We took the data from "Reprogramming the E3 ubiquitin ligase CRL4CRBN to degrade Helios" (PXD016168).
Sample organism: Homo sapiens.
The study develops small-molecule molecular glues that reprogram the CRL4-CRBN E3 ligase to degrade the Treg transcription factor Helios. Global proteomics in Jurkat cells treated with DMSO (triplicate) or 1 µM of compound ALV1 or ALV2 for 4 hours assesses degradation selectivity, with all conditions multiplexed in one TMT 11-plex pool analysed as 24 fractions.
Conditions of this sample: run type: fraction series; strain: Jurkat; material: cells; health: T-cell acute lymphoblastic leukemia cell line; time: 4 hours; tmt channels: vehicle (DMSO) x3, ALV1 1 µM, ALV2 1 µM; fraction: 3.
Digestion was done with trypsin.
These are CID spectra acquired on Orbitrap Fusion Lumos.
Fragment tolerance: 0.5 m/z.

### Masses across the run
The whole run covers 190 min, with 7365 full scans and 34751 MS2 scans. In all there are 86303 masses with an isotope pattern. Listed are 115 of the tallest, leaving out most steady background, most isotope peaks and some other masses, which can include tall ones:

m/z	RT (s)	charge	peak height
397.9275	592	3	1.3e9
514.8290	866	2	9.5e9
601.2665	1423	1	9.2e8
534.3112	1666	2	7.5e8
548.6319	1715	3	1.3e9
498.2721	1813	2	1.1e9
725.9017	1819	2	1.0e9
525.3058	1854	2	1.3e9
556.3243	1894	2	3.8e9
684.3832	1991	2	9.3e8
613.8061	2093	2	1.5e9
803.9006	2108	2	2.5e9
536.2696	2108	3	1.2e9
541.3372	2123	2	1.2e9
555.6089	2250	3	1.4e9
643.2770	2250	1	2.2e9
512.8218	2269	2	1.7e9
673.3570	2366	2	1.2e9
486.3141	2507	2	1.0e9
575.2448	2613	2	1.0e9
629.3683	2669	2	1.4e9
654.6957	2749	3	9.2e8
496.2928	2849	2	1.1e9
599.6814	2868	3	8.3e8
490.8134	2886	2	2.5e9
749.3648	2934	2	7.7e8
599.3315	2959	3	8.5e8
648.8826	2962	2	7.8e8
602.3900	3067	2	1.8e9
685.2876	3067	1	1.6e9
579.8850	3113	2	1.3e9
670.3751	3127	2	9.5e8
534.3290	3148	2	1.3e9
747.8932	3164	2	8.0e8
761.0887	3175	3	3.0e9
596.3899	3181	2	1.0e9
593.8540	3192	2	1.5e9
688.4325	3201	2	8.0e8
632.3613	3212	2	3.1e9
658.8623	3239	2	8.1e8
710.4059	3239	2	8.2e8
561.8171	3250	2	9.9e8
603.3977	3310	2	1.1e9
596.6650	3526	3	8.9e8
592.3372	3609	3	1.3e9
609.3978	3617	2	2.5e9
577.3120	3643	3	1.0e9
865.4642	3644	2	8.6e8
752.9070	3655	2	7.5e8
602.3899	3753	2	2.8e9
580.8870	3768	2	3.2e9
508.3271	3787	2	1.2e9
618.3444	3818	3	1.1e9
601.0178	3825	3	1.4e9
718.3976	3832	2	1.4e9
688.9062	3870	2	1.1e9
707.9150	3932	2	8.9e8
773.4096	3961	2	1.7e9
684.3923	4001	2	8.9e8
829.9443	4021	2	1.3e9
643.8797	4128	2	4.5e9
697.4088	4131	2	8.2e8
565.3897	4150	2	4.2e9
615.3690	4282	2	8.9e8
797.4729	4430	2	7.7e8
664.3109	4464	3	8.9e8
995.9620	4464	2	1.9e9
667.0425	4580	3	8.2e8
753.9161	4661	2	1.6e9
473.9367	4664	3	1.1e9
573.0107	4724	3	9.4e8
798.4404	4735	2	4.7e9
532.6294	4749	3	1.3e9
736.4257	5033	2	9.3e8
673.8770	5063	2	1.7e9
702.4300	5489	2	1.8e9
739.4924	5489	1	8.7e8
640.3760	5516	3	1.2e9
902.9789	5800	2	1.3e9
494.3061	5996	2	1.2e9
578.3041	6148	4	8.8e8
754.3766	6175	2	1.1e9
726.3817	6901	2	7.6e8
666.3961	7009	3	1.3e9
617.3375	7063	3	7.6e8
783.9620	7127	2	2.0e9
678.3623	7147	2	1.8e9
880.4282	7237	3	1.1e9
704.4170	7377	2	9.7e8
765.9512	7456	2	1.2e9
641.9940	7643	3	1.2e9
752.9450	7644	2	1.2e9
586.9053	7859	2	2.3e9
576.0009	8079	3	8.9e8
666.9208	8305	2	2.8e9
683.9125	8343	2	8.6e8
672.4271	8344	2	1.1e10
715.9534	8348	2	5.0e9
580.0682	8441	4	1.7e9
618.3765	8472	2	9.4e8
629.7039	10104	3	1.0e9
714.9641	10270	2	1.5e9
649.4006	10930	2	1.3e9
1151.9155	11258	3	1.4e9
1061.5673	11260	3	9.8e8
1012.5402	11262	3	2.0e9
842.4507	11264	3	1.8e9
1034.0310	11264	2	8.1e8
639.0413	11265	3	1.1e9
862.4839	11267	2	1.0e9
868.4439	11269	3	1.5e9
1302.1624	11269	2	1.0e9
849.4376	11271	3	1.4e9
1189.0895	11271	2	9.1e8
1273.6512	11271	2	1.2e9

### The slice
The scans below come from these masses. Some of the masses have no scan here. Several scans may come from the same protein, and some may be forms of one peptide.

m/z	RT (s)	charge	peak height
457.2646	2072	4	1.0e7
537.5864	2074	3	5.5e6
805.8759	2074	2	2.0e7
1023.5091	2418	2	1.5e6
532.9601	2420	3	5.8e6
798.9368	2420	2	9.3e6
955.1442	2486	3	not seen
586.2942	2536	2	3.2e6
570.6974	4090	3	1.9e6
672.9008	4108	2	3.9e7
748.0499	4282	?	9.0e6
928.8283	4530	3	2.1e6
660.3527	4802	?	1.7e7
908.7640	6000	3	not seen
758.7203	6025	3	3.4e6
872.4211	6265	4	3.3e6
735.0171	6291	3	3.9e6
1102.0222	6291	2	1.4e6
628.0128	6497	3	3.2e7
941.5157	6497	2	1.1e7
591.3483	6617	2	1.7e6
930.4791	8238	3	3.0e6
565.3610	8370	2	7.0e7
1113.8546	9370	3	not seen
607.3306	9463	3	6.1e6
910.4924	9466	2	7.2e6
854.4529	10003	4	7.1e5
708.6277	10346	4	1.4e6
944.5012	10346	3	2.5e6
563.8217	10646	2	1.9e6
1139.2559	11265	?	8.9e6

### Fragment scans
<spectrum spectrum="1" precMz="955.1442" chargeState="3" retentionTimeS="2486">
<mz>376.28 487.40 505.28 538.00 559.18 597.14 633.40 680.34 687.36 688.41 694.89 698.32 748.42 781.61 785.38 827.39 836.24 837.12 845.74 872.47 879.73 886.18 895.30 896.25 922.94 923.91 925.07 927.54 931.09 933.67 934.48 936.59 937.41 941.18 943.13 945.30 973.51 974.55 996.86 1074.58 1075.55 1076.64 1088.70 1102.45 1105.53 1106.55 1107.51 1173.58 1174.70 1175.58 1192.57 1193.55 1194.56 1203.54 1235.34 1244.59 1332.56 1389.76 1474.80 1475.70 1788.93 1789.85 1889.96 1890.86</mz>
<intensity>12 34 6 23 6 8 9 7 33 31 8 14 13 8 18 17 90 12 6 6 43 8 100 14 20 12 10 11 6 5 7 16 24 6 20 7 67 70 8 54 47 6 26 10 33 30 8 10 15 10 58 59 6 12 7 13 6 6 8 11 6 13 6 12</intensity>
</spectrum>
Candidate: (tmt)-Q(deam)GGSQPSSFSPGQSQVTPQDQEK(tmt), less likely, 35%; or (tmt)-QGGSQ(deam)PSSFSPGQSQVTPQDQEK(tmt), less likely, 30%; or (tmt)-QGGSQPSSFSPGQ(deam)SQVTPQDQEK(tmt), less likely, 15%; or (tmt)-QGGSQPSSFSPGQSQ(deam)VTPQDQEK(tmt), less likely, 10%
Source protein: Cleavage stimulation factor subunit 2 tau variant (CSTF2T, Q9H0L4)
Identified fragments for the first candidate:
376.28 → y1
487.40 → y6 2+
505.28 → y2
538.00 → y7 2+
633.40 → y3
694.89 → y10 2+
748.42 → y4
785.38 → b6
827.39 → y13-NH3 2+ or y13-H2O 2+
836.24 → y13 2+
872.47 → b7
879.73 → y14 2+
895.30 → b16 2+
937.41 → b17-H2O 2+ or b17-NH3 2+
973.51 → y6
1074.58 → y7
1075.55 → y7 M+1
1088.70 → y18 2+
1173.58 → y8
1193.55 → b10
1194.56 → b10 M+1
1475.70 → b13
1789.85 → b16
1890.86 → b17

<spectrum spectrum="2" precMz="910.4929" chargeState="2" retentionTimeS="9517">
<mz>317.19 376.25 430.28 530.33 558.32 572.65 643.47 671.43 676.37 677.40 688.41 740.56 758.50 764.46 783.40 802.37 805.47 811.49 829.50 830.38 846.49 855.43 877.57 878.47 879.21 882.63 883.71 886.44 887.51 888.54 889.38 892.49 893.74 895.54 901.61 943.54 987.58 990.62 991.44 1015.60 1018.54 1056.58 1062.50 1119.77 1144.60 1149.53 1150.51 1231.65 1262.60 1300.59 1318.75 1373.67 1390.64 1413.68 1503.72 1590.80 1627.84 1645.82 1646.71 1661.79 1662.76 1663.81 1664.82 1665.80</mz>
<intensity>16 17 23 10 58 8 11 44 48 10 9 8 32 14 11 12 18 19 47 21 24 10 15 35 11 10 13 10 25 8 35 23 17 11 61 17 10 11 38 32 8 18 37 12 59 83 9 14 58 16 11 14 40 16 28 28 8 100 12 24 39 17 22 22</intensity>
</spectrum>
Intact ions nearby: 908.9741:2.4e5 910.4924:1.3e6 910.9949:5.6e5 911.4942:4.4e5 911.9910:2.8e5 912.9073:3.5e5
Candidate: (tmt)-SLQLSAWESSIVDR, almost certain, 99%
Source protein: MAP7 domain-containing protein 1 (MAP7D1, Q3KQU3)
Identified fragments:
317.19 → b1
430.28 → b2
530.33 → a3
558.32 → b3
643.47 → a4
671.43 → b4
676.37 → y6
677.40 → y6 M+1
740.56 → b5-H2O
758.50 → b5
805.47 → y7
811.49 → b6-H2O
829.50 → b6
830.38 → b6 M+1
901.61 → precursor-H2O 2+
987.58 → a7
991.44 → y8
1015.60 → b7
1062.50 → y9
1144.60 → b8
1149.53 → y10
1150.51 → y10 M+1
1231.65 → b9
1262.60 → y11
1300.59 → b10-H2O
1318.75 → b10
1373.67 → y12-NH3
1390.64 → y12
1413.68 → b11-H2O
1503.72 → y13
1627.84 → b13-H2O
1645.82 → b13
1646.71 → b13 M+1

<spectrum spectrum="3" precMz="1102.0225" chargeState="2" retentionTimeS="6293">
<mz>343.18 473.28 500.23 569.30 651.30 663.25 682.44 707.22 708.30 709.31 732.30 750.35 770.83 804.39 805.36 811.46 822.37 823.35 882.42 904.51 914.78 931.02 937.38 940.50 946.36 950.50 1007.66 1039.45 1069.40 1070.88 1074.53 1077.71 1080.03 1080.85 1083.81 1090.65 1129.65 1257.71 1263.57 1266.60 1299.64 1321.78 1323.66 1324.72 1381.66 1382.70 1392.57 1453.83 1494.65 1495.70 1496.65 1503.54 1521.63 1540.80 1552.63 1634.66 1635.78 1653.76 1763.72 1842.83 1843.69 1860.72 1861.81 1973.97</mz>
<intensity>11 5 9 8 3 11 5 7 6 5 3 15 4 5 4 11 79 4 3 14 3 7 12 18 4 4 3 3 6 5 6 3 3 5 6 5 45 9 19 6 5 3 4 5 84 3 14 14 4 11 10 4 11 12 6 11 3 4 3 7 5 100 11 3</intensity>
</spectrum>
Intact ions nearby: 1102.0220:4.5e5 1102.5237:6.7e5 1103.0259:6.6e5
Candidate: (tmt)-LPEIEEYYDGNTSSNSR, almost certain, 98%
Source protein: ATP-dependent RNA helicase DDX50 (DDX50, Q9BQ39)
Identified fragments:
343.18 → b1
569.30 → b3
651.30 → y6
682.44 → b4
804.39 → y8-H2O
811.46 → b5
822.37 → y8
823.35 → y8 M+1
882.42 → y15 2+
931.02 → y16 2+
937.38 → y9
940.50 → b6
1263.57 → y11
1266.60 → b8
1381.66 → b9
1382.70 → b9 M+1
1392.57 → y12
1503.54 → y13-H2O
1521.63 → y13
1552.63 → b11
1634.66 → y14
1653.76 → b12
1763.72 → y15
1842.83 → y16-H2O
1860.72 → y16
1861.81 → y16 M+1

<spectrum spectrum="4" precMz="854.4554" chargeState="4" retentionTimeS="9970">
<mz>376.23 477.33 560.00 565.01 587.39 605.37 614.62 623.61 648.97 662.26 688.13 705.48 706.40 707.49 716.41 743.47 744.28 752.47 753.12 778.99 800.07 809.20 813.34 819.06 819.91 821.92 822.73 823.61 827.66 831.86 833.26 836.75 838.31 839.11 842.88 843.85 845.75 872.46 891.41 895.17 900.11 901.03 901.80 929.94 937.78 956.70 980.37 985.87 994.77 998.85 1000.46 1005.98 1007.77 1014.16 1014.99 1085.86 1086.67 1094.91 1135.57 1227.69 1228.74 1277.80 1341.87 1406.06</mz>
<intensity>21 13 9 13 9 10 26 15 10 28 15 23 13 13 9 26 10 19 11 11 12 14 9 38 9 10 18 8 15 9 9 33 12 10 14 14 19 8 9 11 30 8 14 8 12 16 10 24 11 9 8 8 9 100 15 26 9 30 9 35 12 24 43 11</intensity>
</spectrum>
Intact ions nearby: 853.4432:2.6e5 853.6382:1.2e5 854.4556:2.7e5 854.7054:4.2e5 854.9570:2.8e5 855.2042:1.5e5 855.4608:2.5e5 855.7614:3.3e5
Candidate: (tmt)-ESDTPLQQVSIEEILEEQRVEQQTK(tmt), almost certain, 99%
Source protein: U6 snRNA-associated Sm-like protein LSm1 (LSM1, O15116)
Identified fragments:
376.23 → y1
477.33 → y2
587.39 → y3-H2O
605.37 → y3
623.61 → y8 2+
662.26 → b4
688.13 → y9 2+
716.41 → y4-NH3
752.47 → y10 2+
778.99 → b12 2+
809.20 → y11 2+
872.46 → b6
900.11 → b14 2+
929.94 → y13 2+
956.70 → b15 2+
994.77 → y14 2+
1000.46 → b7
1085.86 → b17 2+ or y16-H2O 2+
1094.91 → y16 2+
1227.69 → b9 or b19 2+
1341.87 → b21 2+
1406.06 → b22 2+

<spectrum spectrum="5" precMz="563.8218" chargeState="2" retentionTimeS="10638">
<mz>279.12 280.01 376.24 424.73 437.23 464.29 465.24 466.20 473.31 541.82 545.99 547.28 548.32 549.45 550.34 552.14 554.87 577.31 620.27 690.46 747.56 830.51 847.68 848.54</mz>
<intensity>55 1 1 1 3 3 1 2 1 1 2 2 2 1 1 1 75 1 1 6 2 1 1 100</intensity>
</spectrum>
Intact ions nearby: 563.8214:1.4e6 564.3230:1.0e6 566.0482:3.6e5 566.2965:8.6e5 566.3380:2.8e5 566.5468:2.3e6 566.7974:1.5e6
Candidate: (tmt)-LSFIGTPY, almost certain, 98%
Source protein: Mitogen-activated protein kinase kinase kinase kinase 1 (MAP4K1, Q92918)
Identified fragments:
279.12 → y2
437.23 → y4
554.87 → precursor-H2O 2+
690.46 → b4
848.54 → b6

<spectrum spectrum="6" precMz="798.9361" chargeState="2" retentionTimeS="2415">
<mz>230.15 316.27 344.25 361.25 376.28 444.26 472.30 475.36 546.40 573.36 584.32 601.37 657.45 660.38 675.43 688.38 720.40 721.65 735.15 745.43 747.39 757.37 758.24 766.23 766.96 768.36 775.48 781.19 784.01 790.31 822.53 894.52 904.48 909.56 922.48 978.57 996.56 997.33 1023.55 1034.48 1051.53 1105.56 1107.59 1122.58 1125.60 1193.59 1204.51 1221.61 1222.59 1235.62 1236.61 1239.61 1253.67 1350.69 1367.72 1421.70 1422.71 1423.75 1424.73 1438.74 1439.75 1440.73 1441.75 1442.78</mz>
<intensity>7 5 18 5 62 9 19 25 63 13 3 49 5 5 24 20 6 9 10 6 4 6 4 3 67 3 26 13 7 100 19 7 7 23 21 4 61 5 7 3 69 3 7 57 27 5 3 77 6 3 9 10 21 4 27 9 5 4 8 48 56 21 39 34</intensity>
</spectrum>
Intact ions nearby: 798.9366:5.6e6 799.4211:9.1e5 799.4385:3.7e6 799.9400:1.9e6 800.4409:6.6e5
Candidate: (tmt)-NQESSFEAVK(tmt), almost certain, 99%
Source protein: E3 ubiquitin-protein ligase RNF168 (RNF168, Q8IYW5)
Identified fragments:
316.27 → a1
344.25 → b1
376.28 → y1
444.26 → a2
472.30 → b2
475.36 → y2
546.40 → y3
573.36 → a3
584.32 → b3-NH3
601.37 → b3
657.45 → y4-H2O
660.38 → a4
675.43 → y4
688.38 → b4
747.39 → a5
757.37 → b5-H2O
775.48 → b5
790.31 → precursor-H2O 2+
822.53 → y5
894.52 → a6
904.48 → b6-H2O
909.56 → y6
922.48 → b6
978.57 → y7-H2O
996.56 → y7
1023.55 → a7
1034.48 → b7-NH3
1051.53 → b7
1105.56 → b8-NH3
1107.59 → y8-H2O
1122.58 → b8
1125.60 → y8
1193.59 → a9
1204.51 → b9-NH3
1221.61 → b9
1222.59 → b9 M+1
1235.62 → y9-H2O
1236.61 → y9-NH3
1253.67 → y9

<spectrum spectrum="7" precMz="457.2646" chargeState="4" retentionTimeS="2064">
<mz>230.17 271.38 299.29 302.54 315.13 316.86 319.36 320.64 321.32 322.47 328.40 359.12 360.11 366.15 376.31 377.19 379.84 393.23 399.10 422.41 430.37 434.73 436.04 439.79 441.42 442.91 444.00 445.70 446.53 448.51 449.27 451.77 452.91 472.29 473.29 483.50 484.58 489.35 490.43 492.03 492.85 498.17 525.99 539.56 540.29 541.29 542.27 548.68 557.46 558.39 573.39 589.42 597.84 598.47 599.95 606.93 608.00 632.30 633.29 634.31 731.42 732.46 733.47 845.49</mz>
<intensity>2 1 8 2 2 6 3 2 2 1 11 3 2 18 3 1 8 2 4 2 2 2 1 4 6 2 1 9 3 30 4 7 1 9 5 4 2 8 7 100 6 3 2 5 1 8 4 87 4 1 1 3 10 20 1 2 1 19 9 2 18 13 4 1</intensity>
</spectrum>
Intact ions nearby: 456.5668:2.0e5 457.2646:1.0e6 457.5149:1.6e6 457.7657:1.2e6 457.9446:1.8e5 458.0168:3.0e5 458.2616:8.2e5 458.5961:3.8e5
Candidate: (tmt)-ELC(cam)VLSHERPK(tmt), almost certain, 99%
Source protein: E3 ubiquitin-protein ligase RNF168 (RNF168, Q8IYW5)
Identified fragments:
328.40 → y6 3+
359.12 → b1
366.15 → y7 3+ or b4 2+
376.31 → y1
448.51 → y5 2+
472.29 → b2
492.03 → y6 2+
548.68 → y7 2+
597.84 → y8 2+
632.30 → b3
633.29 → b3 M+1
731.42 → b4

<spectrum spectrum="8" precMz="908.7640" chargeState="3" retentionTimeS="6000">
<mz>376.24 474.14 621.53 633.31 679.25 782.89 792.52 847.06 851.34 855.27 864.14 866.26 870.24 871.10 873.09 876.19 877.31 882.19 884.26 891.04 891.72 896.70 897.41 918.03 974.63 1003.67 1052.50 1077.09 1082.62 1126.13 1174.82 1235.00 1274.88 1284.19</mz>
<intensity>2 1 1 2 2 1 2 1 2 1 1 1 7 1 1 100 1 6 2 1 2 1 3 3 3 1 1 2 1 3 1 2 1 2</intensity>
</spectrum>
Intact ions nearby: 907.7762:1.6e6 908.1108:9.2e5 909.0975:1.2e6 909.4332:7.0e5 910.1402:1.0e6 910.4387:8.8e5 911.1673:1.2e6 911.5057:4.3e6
Candidate: (tmt)-DEFPC(cam)GFTS(ph)PANRGSLSTDK(tmt), more likely than not, 65%; or (tmt)-DEFPC(cam)GFTSPANRGS(ph)LSTDK(tmt), less likely, 15%; or (tmt)-DEFPC(cam)GFT(ph)SPANRGSLSTDK(tmt), less likely, 5%
Source protein: Dedicator of cytokinesis protein 11 (DOCK11, Q5JSL3)
Identified fragments for the first candidate:
376.24 → y1
792.52 → y5
876.19 → precursor-H3PO4 3+
918.03 → b15-H3PO4 2+
974.63 → b16-H3PO4 2+

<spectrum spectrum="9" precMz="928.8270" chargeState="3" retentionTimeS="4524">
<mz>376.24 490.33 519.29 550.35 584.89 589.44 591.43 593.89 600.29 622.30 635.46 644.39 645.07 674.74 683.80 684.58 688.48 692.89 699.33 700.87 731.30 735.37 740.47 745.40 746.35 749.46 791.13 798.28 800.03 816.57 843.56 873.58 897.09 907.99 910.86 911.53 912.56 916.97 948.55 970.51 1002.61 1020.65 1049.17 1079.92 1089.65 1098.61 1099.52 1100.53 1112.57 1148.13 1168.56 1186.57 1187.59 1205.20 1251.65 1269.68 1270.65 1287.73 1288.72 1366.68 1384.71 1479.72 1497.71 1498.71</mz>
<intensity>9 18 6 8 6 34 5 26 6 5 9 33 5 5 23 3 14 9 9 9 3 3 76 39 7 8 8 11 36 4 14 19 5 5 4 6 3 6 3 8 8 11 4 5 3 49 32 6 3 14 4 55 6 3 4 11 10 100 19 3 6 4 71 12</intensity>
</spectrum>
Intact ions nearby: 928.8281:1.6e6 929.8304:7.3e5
Candidate: (tmt)-TTSPEPQESPTLPSTEGQVVNK(tmt), almost certain, 99%
Source protein: Isoform B2 of Smoothelin (SMTN, P53814-5) (or a close relative)
Identified fragments:
376.24 → y1
490.33 → y2
519.29 → b3
550.35 → b8 2+
589.44 → y3
593.89 → b9 2+
644.39 → y10 2+
683.80 → b11-H2O 2+
688.48 → y4
692.89 → b11 2+
700.87 → y11 2+
740.47 → b12-H2O 2+
745.40 → b5
746.35 → b5 M+1
749.46 → b12 2+
791.13 → y13-H2O 2+
798.28 → b13 2+
800.03 → y13 2+
816.57 → y5
843.56 → y14 2+
873.58 → y6
907.99 → y15 2+
970.51 → b7
1002.61 → y7
1020.65 → y17 2+
1049.17 → b18 2+
1089.65 → b19-H2O 2+
1098.61 → b19 2+
1148.13 → b20 2+
1186.57 → b9
1187.59 → b9 M+1
1205.20 → b21 2+
1269.68 → y10-H2O
1287.73 → y10
1288.72 → y10 M+1
1366.68 → b11-H2O
1384.71 → b11
1479.72 → b12-H2O
1497.71 → b12
1498.71 → b12 M+1

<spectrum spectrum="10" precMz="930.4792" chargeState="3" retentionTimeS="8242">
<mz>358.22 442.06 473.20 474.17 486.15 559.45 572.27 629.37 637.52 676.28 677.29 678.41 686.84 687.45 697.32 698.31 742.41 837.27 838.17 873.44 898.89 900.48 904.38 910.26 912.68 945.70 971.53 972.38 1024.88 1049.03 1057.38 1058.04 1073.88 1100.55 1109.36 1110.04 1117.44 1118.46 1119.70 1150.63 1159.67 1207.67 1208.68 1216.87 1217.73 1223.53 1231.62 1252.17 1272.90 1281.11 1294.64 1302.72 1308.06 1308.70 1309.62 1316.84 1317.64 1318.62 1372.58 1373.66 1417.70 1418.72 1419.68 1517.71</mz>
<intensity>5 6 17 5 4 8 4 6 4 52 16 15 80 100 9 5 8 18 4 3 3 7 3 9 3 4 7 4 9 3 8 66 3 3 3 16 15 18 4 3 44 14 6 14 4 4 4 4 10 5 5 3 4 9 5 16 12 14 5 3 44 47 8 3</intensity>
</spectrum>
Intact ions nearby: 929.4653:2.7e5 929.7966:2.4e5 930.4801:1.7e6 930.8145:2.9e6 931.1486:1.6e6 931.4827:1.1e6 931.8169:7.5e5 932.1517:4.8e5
Candidate: (tmt)-QDVGISAAFLADVRPQTDGC(cam)NGLR, almost certain, 99%
Source protein: General transcription factor IIH subunit 1 (GTF2H1, P32780)
Identified fragments:
358.22 → b1
473.20 → b2
474.17 → b2 M+1
572.27 → b3
629.37 → b4
676.28 → y6
677.29 → y6 M+1
686.84 → y12 2+
742.41 → b5
837.27 → b14 2+
900.48 → b7
910.26 → y16 2+
945.70 → y17 2+
971.53 → b8
972.38 → b8 M+1
1024.88 → y19 2+
1058.04 → b18 2+
1110.04 → y21 2+
1117.44 → y10
1118.46 → b9
1207.67 → y23-H2O 2+
1216.87 → y23 2+
1231.62 → b10
1302.72 → b11
1308.06 → b23 2+
1372.58 → y12
1373.66 → y12 M+1
1417.70 → b12
1418.72 → b12 M+1

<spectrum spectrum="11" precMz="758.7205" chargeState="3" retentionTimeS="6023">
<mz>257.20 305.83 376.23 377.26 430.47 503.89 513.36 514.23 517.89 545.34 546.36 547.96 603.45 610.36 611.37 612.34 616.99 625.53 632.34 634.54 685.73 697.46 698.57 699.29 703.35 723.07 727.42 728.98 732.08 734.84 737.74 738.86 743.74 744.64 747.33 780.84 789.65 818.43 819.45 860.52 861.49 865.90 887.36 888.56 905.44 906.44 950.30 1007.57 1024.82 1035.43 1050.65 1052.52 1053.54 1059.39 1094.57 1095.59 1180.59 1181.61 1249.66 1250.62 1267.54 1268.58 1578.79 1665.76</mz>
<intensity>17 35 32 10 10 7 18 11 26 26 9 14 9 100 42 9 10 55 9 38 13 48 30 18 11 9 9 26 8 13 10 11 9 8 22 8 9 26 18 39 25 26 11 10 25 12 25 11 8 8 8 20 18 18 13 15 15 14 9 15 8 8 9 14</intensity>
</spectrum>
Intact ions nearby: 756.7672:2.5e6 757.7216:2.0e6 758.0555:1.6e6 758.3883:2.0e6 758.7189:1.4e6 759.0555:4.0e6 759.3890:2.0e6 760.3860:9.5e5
Candidate: (tmt)-SLDSADSFQSFYSPHK(tmt), almost certain, 99%
Source protein: Syntaxin-binding protein 1 (STXBP1, P61764)
Identified fragments:
257.20 → y2 2+
305.83 → y3 2+
376.23 → y1
377.26 → y1 M+1
513.36 → y2
517.89 → b8-H2O 2+
545.34 → b3
546.36 → b3 M+1
547.96 → y7 2+
610.36 → y3
611.37 → y3 M+1
625.53 → b10-H2O 2+
632.34 → b4
634.54 → b10 2+
685.73 → y9 2+
697.46 → y4
703.35 → b5
728.98 → y10 2+
789.65 → b12 2+
818.43 → b6
819.45 → b6 M+1
860.52 → y5
861.49 → y5 M+1
865.90 → y13 2+
887.36 → b7-H2O
905.44 → b7
906.44 → b7 M+1
950.30 → b15 2+
1007.57 → y6
1052.52 → b8
1094.57 → y7
1180.59 → b9
1250.62 → b10-NH3
1267.54 → b10
1268.58 → b10 M+1

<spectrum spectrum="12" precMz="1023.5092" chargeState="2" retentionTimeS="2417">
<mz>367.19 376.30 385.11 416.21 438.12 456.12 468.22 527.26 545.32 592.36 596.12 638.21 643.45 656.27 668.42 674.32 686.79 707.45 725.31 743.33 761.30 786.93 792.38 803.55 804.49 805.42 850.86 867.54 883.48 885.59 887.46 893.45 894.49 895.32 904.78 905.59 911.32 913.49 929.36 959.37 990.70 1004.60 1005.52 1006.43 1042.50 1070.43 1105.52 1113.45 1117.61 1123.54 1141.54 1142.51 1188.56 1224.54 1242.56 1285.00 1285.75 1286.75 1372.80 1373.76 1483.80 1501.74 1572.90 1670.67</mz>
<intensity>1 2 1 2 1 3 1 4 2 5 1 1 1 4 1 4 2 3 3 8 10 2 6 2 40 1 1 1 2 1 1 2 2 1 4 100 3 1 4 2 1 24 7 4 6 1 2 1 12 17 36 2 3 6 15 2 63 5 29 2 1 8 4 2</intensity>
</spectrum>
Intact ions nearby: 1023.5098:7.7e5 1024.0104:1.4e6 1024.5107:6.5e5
Candidate: EESGAAESPALVTPDSEK(tmt), almost certain, 99%
Source protein: Protein KTI12 homolog (KTI12, Q96EK9)
Identified fragments:
376.30 → y1
456.12 → b5-H2O
527.26 → b6-H2O
545.32 → b6
592.36 → y3
656.27 → b7-H2O
674.32 → b7
707.45 → y4
743.33 → b8-H2O
761.30 → b8
804.49 → y5
805.42 → y5 M+1
894.49 → y16 2+
905.59 → y6
911.32 → b10-H2O
929.36 → b10
1004.60 → y7
1005.52 → y7 M+1
1042.50 → b11
1117.61 → y8
1123.54 → b12-H2O
1141.54 → b12
1142.51 → b12 M+1
1188.56 → y9
1224.54 → b13-H2O
1242.56 → b13
1285.75 → y10
1286.75 → y10 M+1
1372.80 → y11
1373.76 → y11 M+1
1501.74 → y12
1572.90 → y13

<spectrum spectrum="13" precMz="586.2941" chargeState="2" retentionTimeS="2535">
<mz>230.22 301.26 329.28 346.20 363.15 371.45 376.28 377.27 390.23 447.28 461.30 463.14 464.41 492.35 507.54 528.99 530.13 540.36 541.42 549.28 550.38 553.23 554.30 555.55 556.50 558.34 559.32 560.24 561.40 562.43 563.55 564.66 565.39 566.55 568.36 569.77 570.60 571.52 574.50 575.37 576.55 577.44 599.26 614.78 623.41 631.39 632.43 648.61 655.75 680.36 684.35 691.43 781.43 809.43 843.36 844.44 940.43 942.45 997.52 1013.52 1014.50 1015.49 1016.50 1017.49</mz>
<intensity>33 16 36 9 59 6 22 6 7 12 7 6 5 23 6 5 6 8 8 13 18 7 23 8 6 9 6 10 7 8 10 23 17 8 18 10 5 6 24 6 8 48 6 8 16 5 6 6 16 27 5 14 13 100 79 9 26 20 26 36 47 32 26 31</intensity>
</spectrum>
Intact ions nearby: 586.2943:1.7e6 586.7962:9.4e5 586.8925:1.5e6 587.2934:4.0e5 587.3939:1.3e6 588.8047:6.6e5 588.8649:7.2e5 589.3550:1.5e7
Candidate: (tmt)-VYMGEMGR, almost certain, 99%
Source protein: NADPH--cytochrome P450 reductase (POR, P16435)
Identified fragments:
301.26 → a1
329.28 → b1
346.20 → y3-NH3
363.15 → y3
464.41 → a2
492.35 → b2 or y4
549.28 → y5
577.44 → precursor-H2O 2+
623.41 → b3
680.36 → y6 or b4
781.43 → a5
809.43 → b5
843.36 → y7
844.44 → y7 M+1
940.43 → b6
997.52 → b7

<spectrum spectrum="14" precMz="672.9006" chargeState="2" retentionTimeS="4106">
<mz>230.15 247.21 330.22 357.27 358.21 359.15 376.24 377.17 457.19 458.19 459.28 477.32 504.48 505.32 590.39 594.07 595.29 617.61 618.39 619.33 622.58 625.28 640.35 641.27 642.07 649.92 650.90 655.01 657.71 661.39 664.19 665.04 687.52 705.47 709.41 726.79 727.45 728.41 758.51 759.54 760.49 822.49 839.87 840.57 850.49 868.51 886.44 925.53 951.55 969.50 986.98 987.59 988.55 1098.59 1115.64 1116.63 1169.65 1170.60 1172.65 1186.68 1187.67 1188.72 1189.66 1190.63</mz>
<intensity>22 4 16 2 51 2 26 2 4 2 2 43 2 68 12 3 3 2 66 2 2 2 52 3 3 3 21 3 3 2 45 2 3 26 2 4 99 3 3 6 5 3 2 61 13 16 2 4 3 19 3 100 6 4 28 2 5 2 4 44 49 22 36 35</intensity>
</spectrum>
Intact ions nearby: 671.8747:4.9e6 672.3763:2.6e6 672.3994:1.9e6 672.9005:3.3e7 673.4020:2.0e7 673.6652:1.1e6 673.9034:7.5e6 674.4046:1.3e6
Candidate: (tmt)-QFISYTK(tmt), almost certain, 99%
Source protein: Protein KTI12 homolog (KTI12, Q96EK9)
Identified fragments:
330.22 → a1
358.21 → b1
359.15 → b1 M+1
376.24 → y1
377.17 → y1 M+1
477.32 → y2 or a2
505.32 → b2
590.39 → a3
618.39 → b3
619.33 → b3 M+1
640.35 → y3
641.27 → y3 M+1
664.19 → precursor-H2O 2+
687.52 → b4-H2O
705.47 → b4
709.41 → y4-H2O
727.45 → y4
728.41 → y4 M+1
822.49 → y5-H2O
840.57 → y5
850.49 → b5-H2O
868.51 → b5
951.55 → b6-H2O
969.50 → b6
987.59 → y6
988.55 → y6 M+1

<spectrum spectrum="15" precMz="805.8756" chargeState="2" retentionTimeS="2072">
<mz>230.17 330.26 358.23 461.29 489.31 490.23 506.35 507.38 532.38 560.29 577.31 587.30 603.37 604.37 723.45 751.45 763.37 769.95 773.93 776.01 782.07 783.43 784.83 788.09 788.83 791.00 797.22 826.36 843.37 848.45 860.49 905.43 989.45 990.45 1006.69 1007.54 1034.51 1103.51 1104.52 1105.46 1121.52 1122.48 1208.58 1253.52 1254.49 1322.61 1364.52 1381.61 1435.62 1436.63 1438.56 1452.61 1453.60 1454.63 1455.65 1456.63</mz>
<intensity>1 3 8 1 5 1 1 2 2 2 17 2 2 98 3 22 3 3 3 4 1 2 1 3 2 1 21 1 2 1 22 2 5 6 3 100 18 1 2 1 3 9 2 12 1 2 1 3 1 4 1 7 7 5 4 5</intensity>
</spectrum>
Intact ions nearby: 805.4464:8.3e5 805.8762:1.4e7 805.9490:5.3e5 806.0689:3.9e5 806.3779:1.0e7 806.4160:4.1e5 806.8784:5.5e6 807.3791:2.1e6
Candidate: (tmt)-QMDFPGESSNNR, almost certain, 99%
Source protein: Zinc finger protein 638 (ZNF638, Q14966)
Identified fragments:
330.26 → a1
358.23 → b1
461.29 → a2
489.31 → b2
577.31 → y5
587.30 → b3-NH3
604.37 → b3
723.45 → a4
751.45 → b4
763.37 → y7
797.22 → precursor-H2O 2+
843.37 → y8-NH3
848.45 → b5
860.49 → y8
905.43 → b6
989.45 → y9-H2O
990.45 → y9-NH3
1007.54 → y9
1034.51 → b7
1103.51 → b8-H2O
1121.52 → b8
1122.48 → y10
1208.58 → b9
1253.52 → y11
1254.49 → y11 M+1
1322.61 → b10
1436.63 → b11

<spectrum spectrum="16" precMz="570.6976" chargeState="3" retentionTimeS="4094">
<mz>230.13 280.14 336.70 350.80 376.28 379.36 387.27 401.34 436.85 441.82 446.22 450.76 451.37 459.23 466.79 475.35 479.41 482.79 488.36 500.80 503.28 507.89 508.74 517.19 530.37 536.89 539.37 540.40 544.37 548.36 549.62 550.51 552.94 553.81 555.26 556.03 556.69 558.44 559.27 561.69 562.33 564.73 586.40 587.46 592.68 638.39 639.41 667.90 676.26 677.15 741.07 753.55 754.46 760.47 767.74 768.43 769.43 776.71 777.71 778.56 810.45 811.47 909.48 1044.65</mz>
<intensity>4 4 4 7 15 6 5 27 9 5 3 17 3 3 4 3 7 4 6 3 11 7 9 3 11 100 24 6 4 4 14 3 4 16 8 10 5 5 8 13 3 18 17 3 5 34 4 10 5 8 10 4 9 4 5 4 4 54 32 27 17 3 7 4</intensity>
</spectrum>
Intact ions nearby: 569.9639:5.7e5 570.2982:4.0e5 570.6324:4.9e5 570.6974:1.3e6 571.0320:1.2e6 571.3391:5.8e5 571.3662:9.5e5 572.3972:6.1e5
Candidate: (tmt)-K(tmt)LTVGDVYK(tmt), almost certain, 99%
Source protein: Poly(ADP-ribose) glycohydrolase (PARG, Q86W56)
Identified fragments:
376.28 → y1
401.34 → b3 2+
450.76 → b4 2+
479.41 → b5 2+
536.89 → b6 2+
539.37 → y2
540.40 → y2 M+1
553.81 → y8-NH3 2+ or y8-H2O 2+
562.33 → y8 2+
564.73 → precursor-H2O 3+
586.40 → b7 2+
638.39 → y3
639.41 → y3 M+1
667.90 → b8 2+
753.55 → y4
810.45 → y5
811.47 → y5 M+1
909.48 → y6

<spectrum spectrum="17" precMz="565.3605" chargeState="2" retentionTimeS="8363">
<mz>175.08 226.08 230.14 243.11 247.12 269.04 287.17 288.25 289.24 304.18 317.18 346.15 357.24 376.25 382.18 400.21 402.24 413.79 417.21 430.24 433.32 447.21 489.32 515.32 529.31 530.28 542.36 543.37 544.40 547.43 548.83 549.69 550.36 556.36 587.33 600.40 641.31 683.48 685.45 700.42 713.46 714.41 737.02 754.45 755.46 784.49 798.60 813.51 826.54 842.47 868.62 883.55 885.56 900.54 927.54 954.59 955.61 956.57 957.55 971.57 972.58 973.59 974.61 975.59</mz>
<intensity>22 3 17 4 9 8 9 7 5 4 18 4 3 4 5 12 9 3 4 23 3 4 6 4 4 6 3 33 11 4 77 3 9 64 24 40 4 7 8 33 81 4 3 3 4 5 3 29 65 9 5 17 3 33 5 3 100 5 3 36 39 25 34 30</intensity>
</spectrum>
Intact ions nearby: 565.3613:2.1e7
Candidate: (tmt)-SILGLLER, almost certain, 99%
Source protein: Mitogen-activated protein kinase kinase kinase kinase 1 (MAP4K1, Q92918)
Identified fragments:
175.08 → y1
287.17 → y2-NH3
304.18 → y2
317.18 → b1
400.21 → y3-NH3
402.24 → a2
417.21 → y3
430.24 → b2
515.32 → a3
530.28 → y4
543.37 → b3
544.40 → b3 M+1
556.36 → precursor-H2O 2+
587.33 → y5
600.40 → b4
683.48 → y6-NH3
685.45 → a5
700.42 → y6
713.46 → b5
714.41 → b5 M+1
813.51 → y7
826.54 → b6
955.61 → b7
956.57 → b7 M+1

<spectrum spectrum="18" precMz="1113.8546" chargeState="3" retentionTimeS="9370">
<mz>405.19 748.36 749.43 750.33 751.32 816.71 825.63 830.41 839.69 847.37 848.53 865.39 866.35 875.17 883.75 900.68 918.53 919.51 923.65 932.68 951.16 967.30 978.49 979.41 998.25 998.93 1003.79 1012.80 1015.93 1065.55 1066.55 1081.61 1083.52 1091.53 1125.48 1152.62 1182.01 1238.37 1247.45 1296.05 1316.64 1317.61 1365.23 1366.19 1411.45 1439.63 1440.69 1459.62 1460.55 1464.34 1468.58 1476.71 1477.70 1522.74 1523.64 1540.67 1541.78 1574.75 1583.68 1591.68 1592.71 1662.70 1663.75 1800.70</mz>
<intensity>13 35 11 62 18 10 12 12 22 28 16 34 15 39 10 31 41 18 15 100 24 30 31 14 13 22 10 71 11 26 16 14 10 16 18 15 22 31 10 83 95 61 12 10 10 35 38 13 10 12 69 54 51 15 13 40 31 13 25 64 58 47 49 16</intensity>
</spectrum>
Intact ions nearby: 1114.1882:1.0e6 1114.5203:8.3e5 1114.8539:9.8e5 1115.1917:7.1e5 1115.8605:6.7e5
Candidate: (tmt)-QNFEVAFSSAETHADC(cam)PQLLDTEDMVR, almost certain, 99%
Source protein: Isoform B2 of Smoothelin (SMTN, P53814-5) (or a close relative)
Identified fragments:
405.19 → y3
748.36 → b4
749.43 → b4 M+1
750.33 → y6
751.32 → y6 M+1
830.41 → b5-NH3 or b13-H2O 2+
839.69 → b13 2+
847.37 → b5 or y7-H2O
865.39 → y7
866.35 → y7 M+1
875.17 → b14 2+
900.68 → y15 2+
918.53 → b6
919.51 → b6 M+1
923.65 → b15-H2O 2+
932.68 → b15 2+
951.16 → y16 2+
978.49 → y8
979.41 → y8 M+1
1012.80 → b16 2+
1015.93 → y17 2+
1065.55 → b7
1066.55 → b7 M+1
1091.53 → y9
1125.48 → b18 2+
1152.62 → b8
1182.01 → b19 2+
1238.37 → b20 2+
1247.45 → y22 2+
1296.05 → b21 2+
1316.64 → y11
1317.61 → y11 M+1
1439.63 → b11
1440.69 → b11 M+1
1468.58 → b24 2+
1476.71 → y12
1477.70 → y12 M+1
1522.74 → b12-H2O
1523.64 → b12-H2O M+1
1540.67 → b12
1541.78 → b12 M+1
1583.68 → b26 2+
1591.68 → y13
1592.71 → y13 M+1
1662.70 → y14
1663.75 → y14 M+1

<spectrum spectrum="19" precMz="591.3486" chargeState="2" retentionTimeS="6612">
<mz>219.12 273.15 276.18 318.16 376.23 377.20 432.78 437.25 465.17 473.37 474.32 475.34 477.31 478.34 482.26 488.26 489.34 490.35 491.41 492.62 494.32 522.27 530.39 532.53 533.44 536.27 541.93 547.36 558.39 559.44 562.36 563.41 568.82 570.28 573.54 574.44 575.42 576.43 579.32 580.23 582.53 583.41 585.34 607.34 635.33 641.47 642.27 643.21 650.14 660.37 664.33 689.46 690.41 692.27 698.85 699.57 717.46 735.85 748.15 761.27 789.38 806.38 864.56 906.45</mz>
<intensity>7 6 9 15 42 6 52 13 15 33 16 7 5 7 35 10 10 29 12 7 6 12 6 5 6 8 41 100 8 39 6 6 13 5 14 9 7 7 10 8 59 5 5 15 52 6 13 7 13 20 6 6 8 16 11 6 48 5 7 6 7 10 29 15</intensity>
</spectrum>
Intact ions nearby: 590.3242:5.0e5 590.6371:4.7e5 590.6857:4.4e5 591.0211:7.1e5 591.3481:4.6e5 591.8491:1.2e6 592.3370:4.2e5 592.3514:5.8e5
Candidate: FAVFGLGNK(tmt), almost certain, 99%
Source protein: NADPH--cytochrome P450 reductase (POR, P16435)
Identified fragments:
219.12 → b2
318.16 → b3
376.23 → y1
377.20 → y1 M+1
432.78 → y6 2+
437.25 → a4
465.17 → b4
482.26 → y7 2+
490.35 → y2
491.41 → y2 M+1
494.32 → a5
522.27 → b5
530.39 → y3-NH3
547.36 → y3
582.53 → precursor-H2O 2+
607.34 → a6
635.33 → b6
660.37 → y4
664.33 → a7
692.27 → b7
717.46 → y5
789.38 → b8-NH3
806.38 → b8
864.56 → y6

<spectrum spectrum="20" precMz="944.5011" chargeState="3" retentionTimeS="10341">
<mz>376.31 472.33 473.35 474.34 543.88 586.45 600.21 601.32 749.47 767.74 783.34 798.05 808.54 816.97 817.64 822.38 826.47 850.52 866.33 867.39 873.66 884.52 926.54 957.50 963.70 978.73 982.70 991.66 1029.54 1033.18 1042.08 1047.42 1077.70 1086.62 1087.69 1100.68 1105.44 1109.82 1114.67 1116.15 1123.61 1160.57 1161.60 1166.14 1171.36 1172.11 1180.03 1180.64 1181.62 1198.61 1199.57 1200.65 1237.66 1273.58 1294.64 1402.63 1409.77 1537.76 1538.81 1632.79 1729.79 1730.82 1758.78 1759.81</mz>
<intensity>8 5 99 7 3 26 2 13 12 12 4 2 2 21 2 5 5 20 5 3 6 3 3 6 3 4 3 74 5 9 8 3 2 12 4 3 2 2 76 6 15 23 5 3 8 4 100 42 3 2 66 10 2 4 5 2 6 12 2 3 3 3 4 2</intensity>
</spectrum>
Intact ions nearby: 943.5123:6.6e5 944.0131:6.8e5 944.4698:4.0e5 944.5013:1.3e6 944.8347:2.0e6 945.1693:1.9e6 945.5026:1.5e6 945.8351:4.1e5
Candidate: (tmt)-DQQPQMELPLQGC(cam)NITYIPK(tmt), almost certain, 99%
Source protein: Actin filament-associated protein 1 (AFAP1, Q8N556)
Identified fragments:
376.31 → y1
473.35 → y2
474.34 → y2 M+1
586.45 → y3
601.32 → b3
749.47 → y4
798.05 → b12 2+
816.97 → y12 2+
826.47 → b5
850.52 → y5
873.66 → y13 2+
957.50 → b6
963.70 → y6
982.70 → b15-H2O 2+
991.66 → b15 2+
1033.18 → b16-H2O 2+
1042.08 → b16 2+
1077.70 → y7
1086.62 → b7
1087.69 → b7 M+1
1114.67 → b17-H2O 2+
1116.15 → y17 2+
1123.61 → b17 2+
1180.03 → b18 2+ or y18 2+
1199.57 → b8
1200.65 → b8 M+1
1237.66 → y8
1294.64 → y9
1409.77 → b10
1537.76 → b11
1538.81 → b11 M+1
1632.79 → y12

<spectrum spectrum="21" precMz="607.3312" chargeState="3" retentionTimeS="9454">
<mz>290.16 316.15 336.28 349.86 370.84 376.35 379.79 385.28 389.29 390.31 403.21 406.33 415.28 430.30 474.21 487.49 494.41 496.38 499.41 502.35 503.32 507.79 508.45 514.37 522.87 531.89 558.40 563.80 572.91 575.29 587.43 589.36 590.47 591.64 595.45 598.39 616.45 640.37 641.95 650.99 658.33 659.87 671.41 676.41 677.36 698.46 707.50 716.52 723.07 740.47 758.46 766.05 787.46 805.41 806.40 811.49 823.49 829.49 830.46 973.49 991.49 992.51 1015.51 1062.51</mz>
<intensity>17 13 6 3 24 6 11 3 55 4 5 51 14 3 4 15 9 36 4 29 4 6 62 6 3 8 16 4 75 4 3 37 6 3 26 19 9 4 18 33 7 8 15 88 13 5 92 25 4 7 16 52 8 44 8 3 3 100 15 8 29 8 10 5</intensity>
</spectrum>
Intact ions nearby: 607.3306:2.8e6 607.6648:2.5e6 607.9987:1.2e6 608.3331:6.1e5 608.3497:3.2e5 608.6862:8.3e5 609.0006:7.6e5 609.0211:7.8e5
Same neutral mass as scan 2, at another charge. Shared peaks include that scan's b4, b5, b6, b7, y6, y7, y8 and y9.
Candidate: (tmt)-SLQLSAWESSIVDR, almost certain, 99%
Source protein: MAP7 domain-containing protein 1 (MAP7D1, Q3KQU3)
Identified fragments:
290.16 → y2
379.79 → b5 2+
389.29 → y3
390.31 → y3 M+1
403.21 → y7 2+
415.28 → b6 2+
430.30 → b2
487.49 → y8-H2O 2+
496.38 → y8 2+
499.41 → b7-H2O 2+
502.35 → y4
503.32 → y4 M+1
508.45 → b7 2+
531.89 → y9 2+
558.40 → b3
563.80 → b8-H2O 2+
572.91 → b8 2+
575.29 → y10 2+
589.36 → y5
590.47 → y5 M+1
616.45 → b9 2+
650.99 → b10-H2O 2+
658.33 → y6-H2O
659.87 → b10 2+
671.41 → b4
676.41 → y6
677.36 → y6 M+1
707.50 → b11-H2O 2+
716.52 → b11 2+
740.47 → b5-H2O
758.46 → b5
766.05 → b12 2+
805.41 → y7
806.40 → y7 M+1
811.49 → b6-H2O
823.49 → b13 2+
829.49 → b6
830.46 → b6 M+1
973.49 → y8-H2O
991.49 → y8
992.51 → y8 M+1
1015.51 → b7
1062.51 → y9

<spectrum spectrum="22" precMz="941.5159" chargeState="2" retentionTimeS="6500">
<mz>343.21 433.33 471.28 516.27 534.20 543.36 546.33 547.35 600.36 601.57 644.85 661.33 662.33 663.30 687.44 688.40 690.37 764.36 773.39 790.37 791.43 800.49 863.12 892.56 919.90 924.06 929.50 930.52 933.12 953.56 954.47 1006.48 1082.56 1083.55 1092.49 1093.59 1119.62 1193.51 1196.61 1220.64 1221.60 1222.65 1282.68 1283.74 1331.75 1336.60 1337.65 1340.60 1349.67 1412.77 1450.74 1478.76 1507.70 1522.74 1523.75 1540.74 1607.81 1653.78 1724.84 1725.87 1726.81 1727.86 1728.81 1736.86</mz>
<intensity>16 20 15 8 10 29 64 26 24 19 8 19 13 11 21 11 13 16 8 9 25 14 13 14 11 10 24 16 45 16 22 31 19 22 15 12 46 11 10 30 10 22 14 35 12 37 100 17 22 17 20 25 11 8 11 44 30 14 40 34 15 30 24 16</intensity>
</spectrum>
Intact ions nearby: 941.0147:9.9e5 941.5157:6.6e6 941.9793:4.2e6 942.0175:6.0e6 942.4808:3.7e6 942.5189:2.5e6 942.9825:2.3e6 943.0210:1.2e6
Candidate: (tmt)-LQESIEYEDLGK(tmt), almost certain, 99%
Source protein: General transcription factor IIH subunit 1 (GTF2H1, P32780)
Identified fragments:
343.21 → b1
433.33 → y2
471.28 → b2
546.33 → y3
547.35 → y3 M+1
600.36 → b3
661.33 → y4
687.44 → b4
688.40 → b4 M+1
773.39 → y5-NH3
790.37 → y5
800.49 → b5
929.50 → b6
930.52 → b6 M+1
953.56 → y6
1082.56 → y7
1092.49 → b7
1093.59 → b7 M+1
1282.68 → y9
1336.60 → b9
1478.76 → a11
1522.74 → y11-NH3

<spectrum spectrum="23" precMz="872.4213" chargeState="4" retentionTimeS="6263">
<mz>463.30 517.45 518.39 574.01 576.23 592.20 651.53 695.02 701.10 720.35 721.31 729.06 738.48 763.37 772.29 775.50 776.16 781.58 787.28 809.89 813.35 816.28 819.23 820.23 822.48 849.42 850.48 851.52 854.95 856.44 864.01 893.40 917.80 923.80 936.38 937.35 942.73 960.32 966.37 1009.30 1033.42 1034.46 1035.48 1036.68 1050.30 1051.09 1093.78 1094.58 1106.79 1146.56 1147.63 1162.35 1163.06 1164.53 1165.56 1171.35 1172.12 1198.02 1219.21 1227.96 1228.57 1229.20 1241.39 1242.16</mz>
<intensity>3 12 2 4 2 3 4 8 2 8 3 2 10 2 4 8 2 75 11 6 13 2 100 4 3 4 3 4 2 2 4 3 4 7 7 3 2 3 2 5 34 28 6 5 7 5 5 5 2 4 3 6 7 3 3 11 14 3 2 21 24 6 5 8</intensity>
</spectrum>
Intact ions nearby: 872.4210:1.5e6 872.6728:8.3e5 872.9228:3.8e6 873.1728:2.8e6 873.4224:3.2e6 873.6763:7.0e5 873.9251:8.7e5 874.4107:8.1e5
Candidate: (tmt)-TSPC(cam)SMISAHSPRPLSC(cam)LELPSEGAEGSGSR, almost certain, 99%
Source protein: Rho GTPase-activating protein 30 (ARHGAP30, Q7Z6I6)
Identified fragments:
463.30 → y5
517.45 → y11 2+
592.20 → y6
720.35 → y8
721.31 → y8 M+1
819.23 → b20 3+
849.42 → y9
893.40 → b6
936.38 → y10
937.35 → y10 M+1
1033.42 → y11
1034.46 → y11 M+1
1164.53 → b9
1165.56 → b9 M+1
1171.35 → b19 2+
1227.96 → b20 2+

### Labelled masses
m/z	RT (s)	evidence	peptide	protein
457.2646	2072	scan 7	(tmt)-ELC(cam)VLSHERPK(tmt)	RNF168
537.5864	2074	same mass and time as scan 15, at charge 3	(tmt)-QMDFPGESSNNR	ZNF638
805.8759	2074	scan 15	(tmt)-QMDFPGESSNNR	ZNF638
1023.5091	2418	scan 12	EESGAAESPALVTPDSEK(tmt)	KTI12
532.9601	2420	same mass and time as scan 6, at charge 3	(tmt)-NQESSFEAVK(tmt)	RNF168
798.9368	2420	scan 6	(tmt)-NQESSFEAVK(tmt)	RNF168
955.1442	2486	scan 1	(tmt)-Q(deam)GGSQPSSFSPGQSQVTPQDQEK(tmt) (site uncertain)	CSTF2T
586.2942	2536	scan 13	(tmt)-VYMGEMGR	POR
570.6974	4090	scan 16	(tmt)-K(tmt)LTVGDVYK(tmt)	PARG
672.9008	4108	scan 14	(tmt)-QFISYTK(tmt)	KTI12
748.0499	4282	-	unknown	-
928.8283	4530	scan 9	(tmt)-TTSPEPQESPTLPSTEGQVVNK(tmt)	SMTN (or a close relative)
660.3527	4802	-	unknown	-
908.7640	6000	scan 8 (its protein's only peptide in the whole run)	(tmt)-DEFPC(cam)GFTS(ph)PANRGSLSTDK(tmt) (site uncertain)	DOCK11 (rests on one peptide)
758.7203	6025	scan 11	(tmt)-SLDSADSFQSFYSPHK(tmt)	STXBP1
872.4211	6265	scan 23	(tmt)-TSPC(cam)SMISAHSPRPLSC(cam)LELPSEGAEGSGSR	ARHGAP30
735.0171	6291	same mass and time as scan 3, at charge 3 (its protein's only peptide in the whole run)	(tmt)-LPEIEEYYDGNTSSNSR	DDX50 (rests on one peptide)
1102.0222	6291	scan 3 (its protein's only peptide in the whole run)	(tmt)-LPEIEEYYDGNTSSNSR	DDX50 (rests on one peptide)
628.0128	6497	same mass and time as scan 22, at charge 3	(tmt)-LQESIEYEDLGK(tmt)	GTF2H1
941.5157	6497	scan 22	(tmt)-LQESIEYEDLGK(tmt)	GTF2H1
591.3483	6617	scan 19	FAVFGLGNK(tmt)	POR
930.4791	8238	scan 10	(tmt)-QDVGISAAFLADVRPQTDGC(cam)NGLR	GTF2H1
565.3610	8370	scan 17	(tmt)-SILGLLER	MAP4K1
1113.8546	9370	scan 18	(tmt)-QNFEVAFSSAETHADC(cam)PQLLDTEDMVR	SMTN (or a close relative)
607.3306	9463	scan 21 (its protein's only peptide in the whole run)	(tmt)-SLQLSAWESSIVDR	MAP7D1 (rests on one peptide)
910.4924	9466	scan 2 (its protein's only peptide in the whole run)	(tmt)-SLQLSAWESSIVDR	MAP7D1 (rests on one peptide)
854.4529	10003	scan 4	(tmt)-ESDTPLQQVSIEEILEEQRVEQQTK(tmt)	LSM1
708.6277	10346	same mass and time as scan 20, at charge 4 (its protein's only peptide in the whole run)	(tmt)-DQQPQMELPLQGC(cam)NITYIPK(tmt)	AFAP1 (rests on one peptide)
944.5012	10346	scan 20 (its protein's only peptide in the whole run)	(tmt)-DQQPQMELPLQGC(cam)NITYIPK(tmt)	AFAP1 (rests on one peptide)
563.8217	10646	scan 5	(tmt)-LSFIGTPY	MAP4K1
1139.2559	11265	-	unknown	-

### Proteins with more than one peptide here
- Scans 5 and 17: 2 peptides of Mitogen-activated protein kinase kinase kinase kinase 1 (MAP4K1, Q92918). These scans cover residues 170-177 and 566-573 of its 833 residues.
- Scans 6 and 7: 2 peptides of E3 ubiquitin-protein ligase RNF168 (RNF168, Q8IYW5). These scans cover residues 324-334 and 390-399 of its 571 residues.
- Scans 9 and 18: 2 peptides of Isoform B2 of Smoothelin (SMTN, P53814-5). These scans cover residues 243-264 and 858-884 of its 915 residues. Each could also come from a close relative.
- Scans 10 and 22: 2 peptides of General transcription factor IIH subunit 1 (GTF2H1, P32780). These scans cover residues 162-185 and 354-365 of its 548 residues.
- Scans 12 and 14: 2 peptides of Protein KTI12 homolog (KTI12, Q96EK9). These scans cover residues 177-194 and 324-330 of its 354 residues.
- Scans 13 and 19: 2 peptides of NADPH--cytochrome P450 reductase (POR, P16435). These scans cover residues 168-176 and 258-265 of its 677 residues.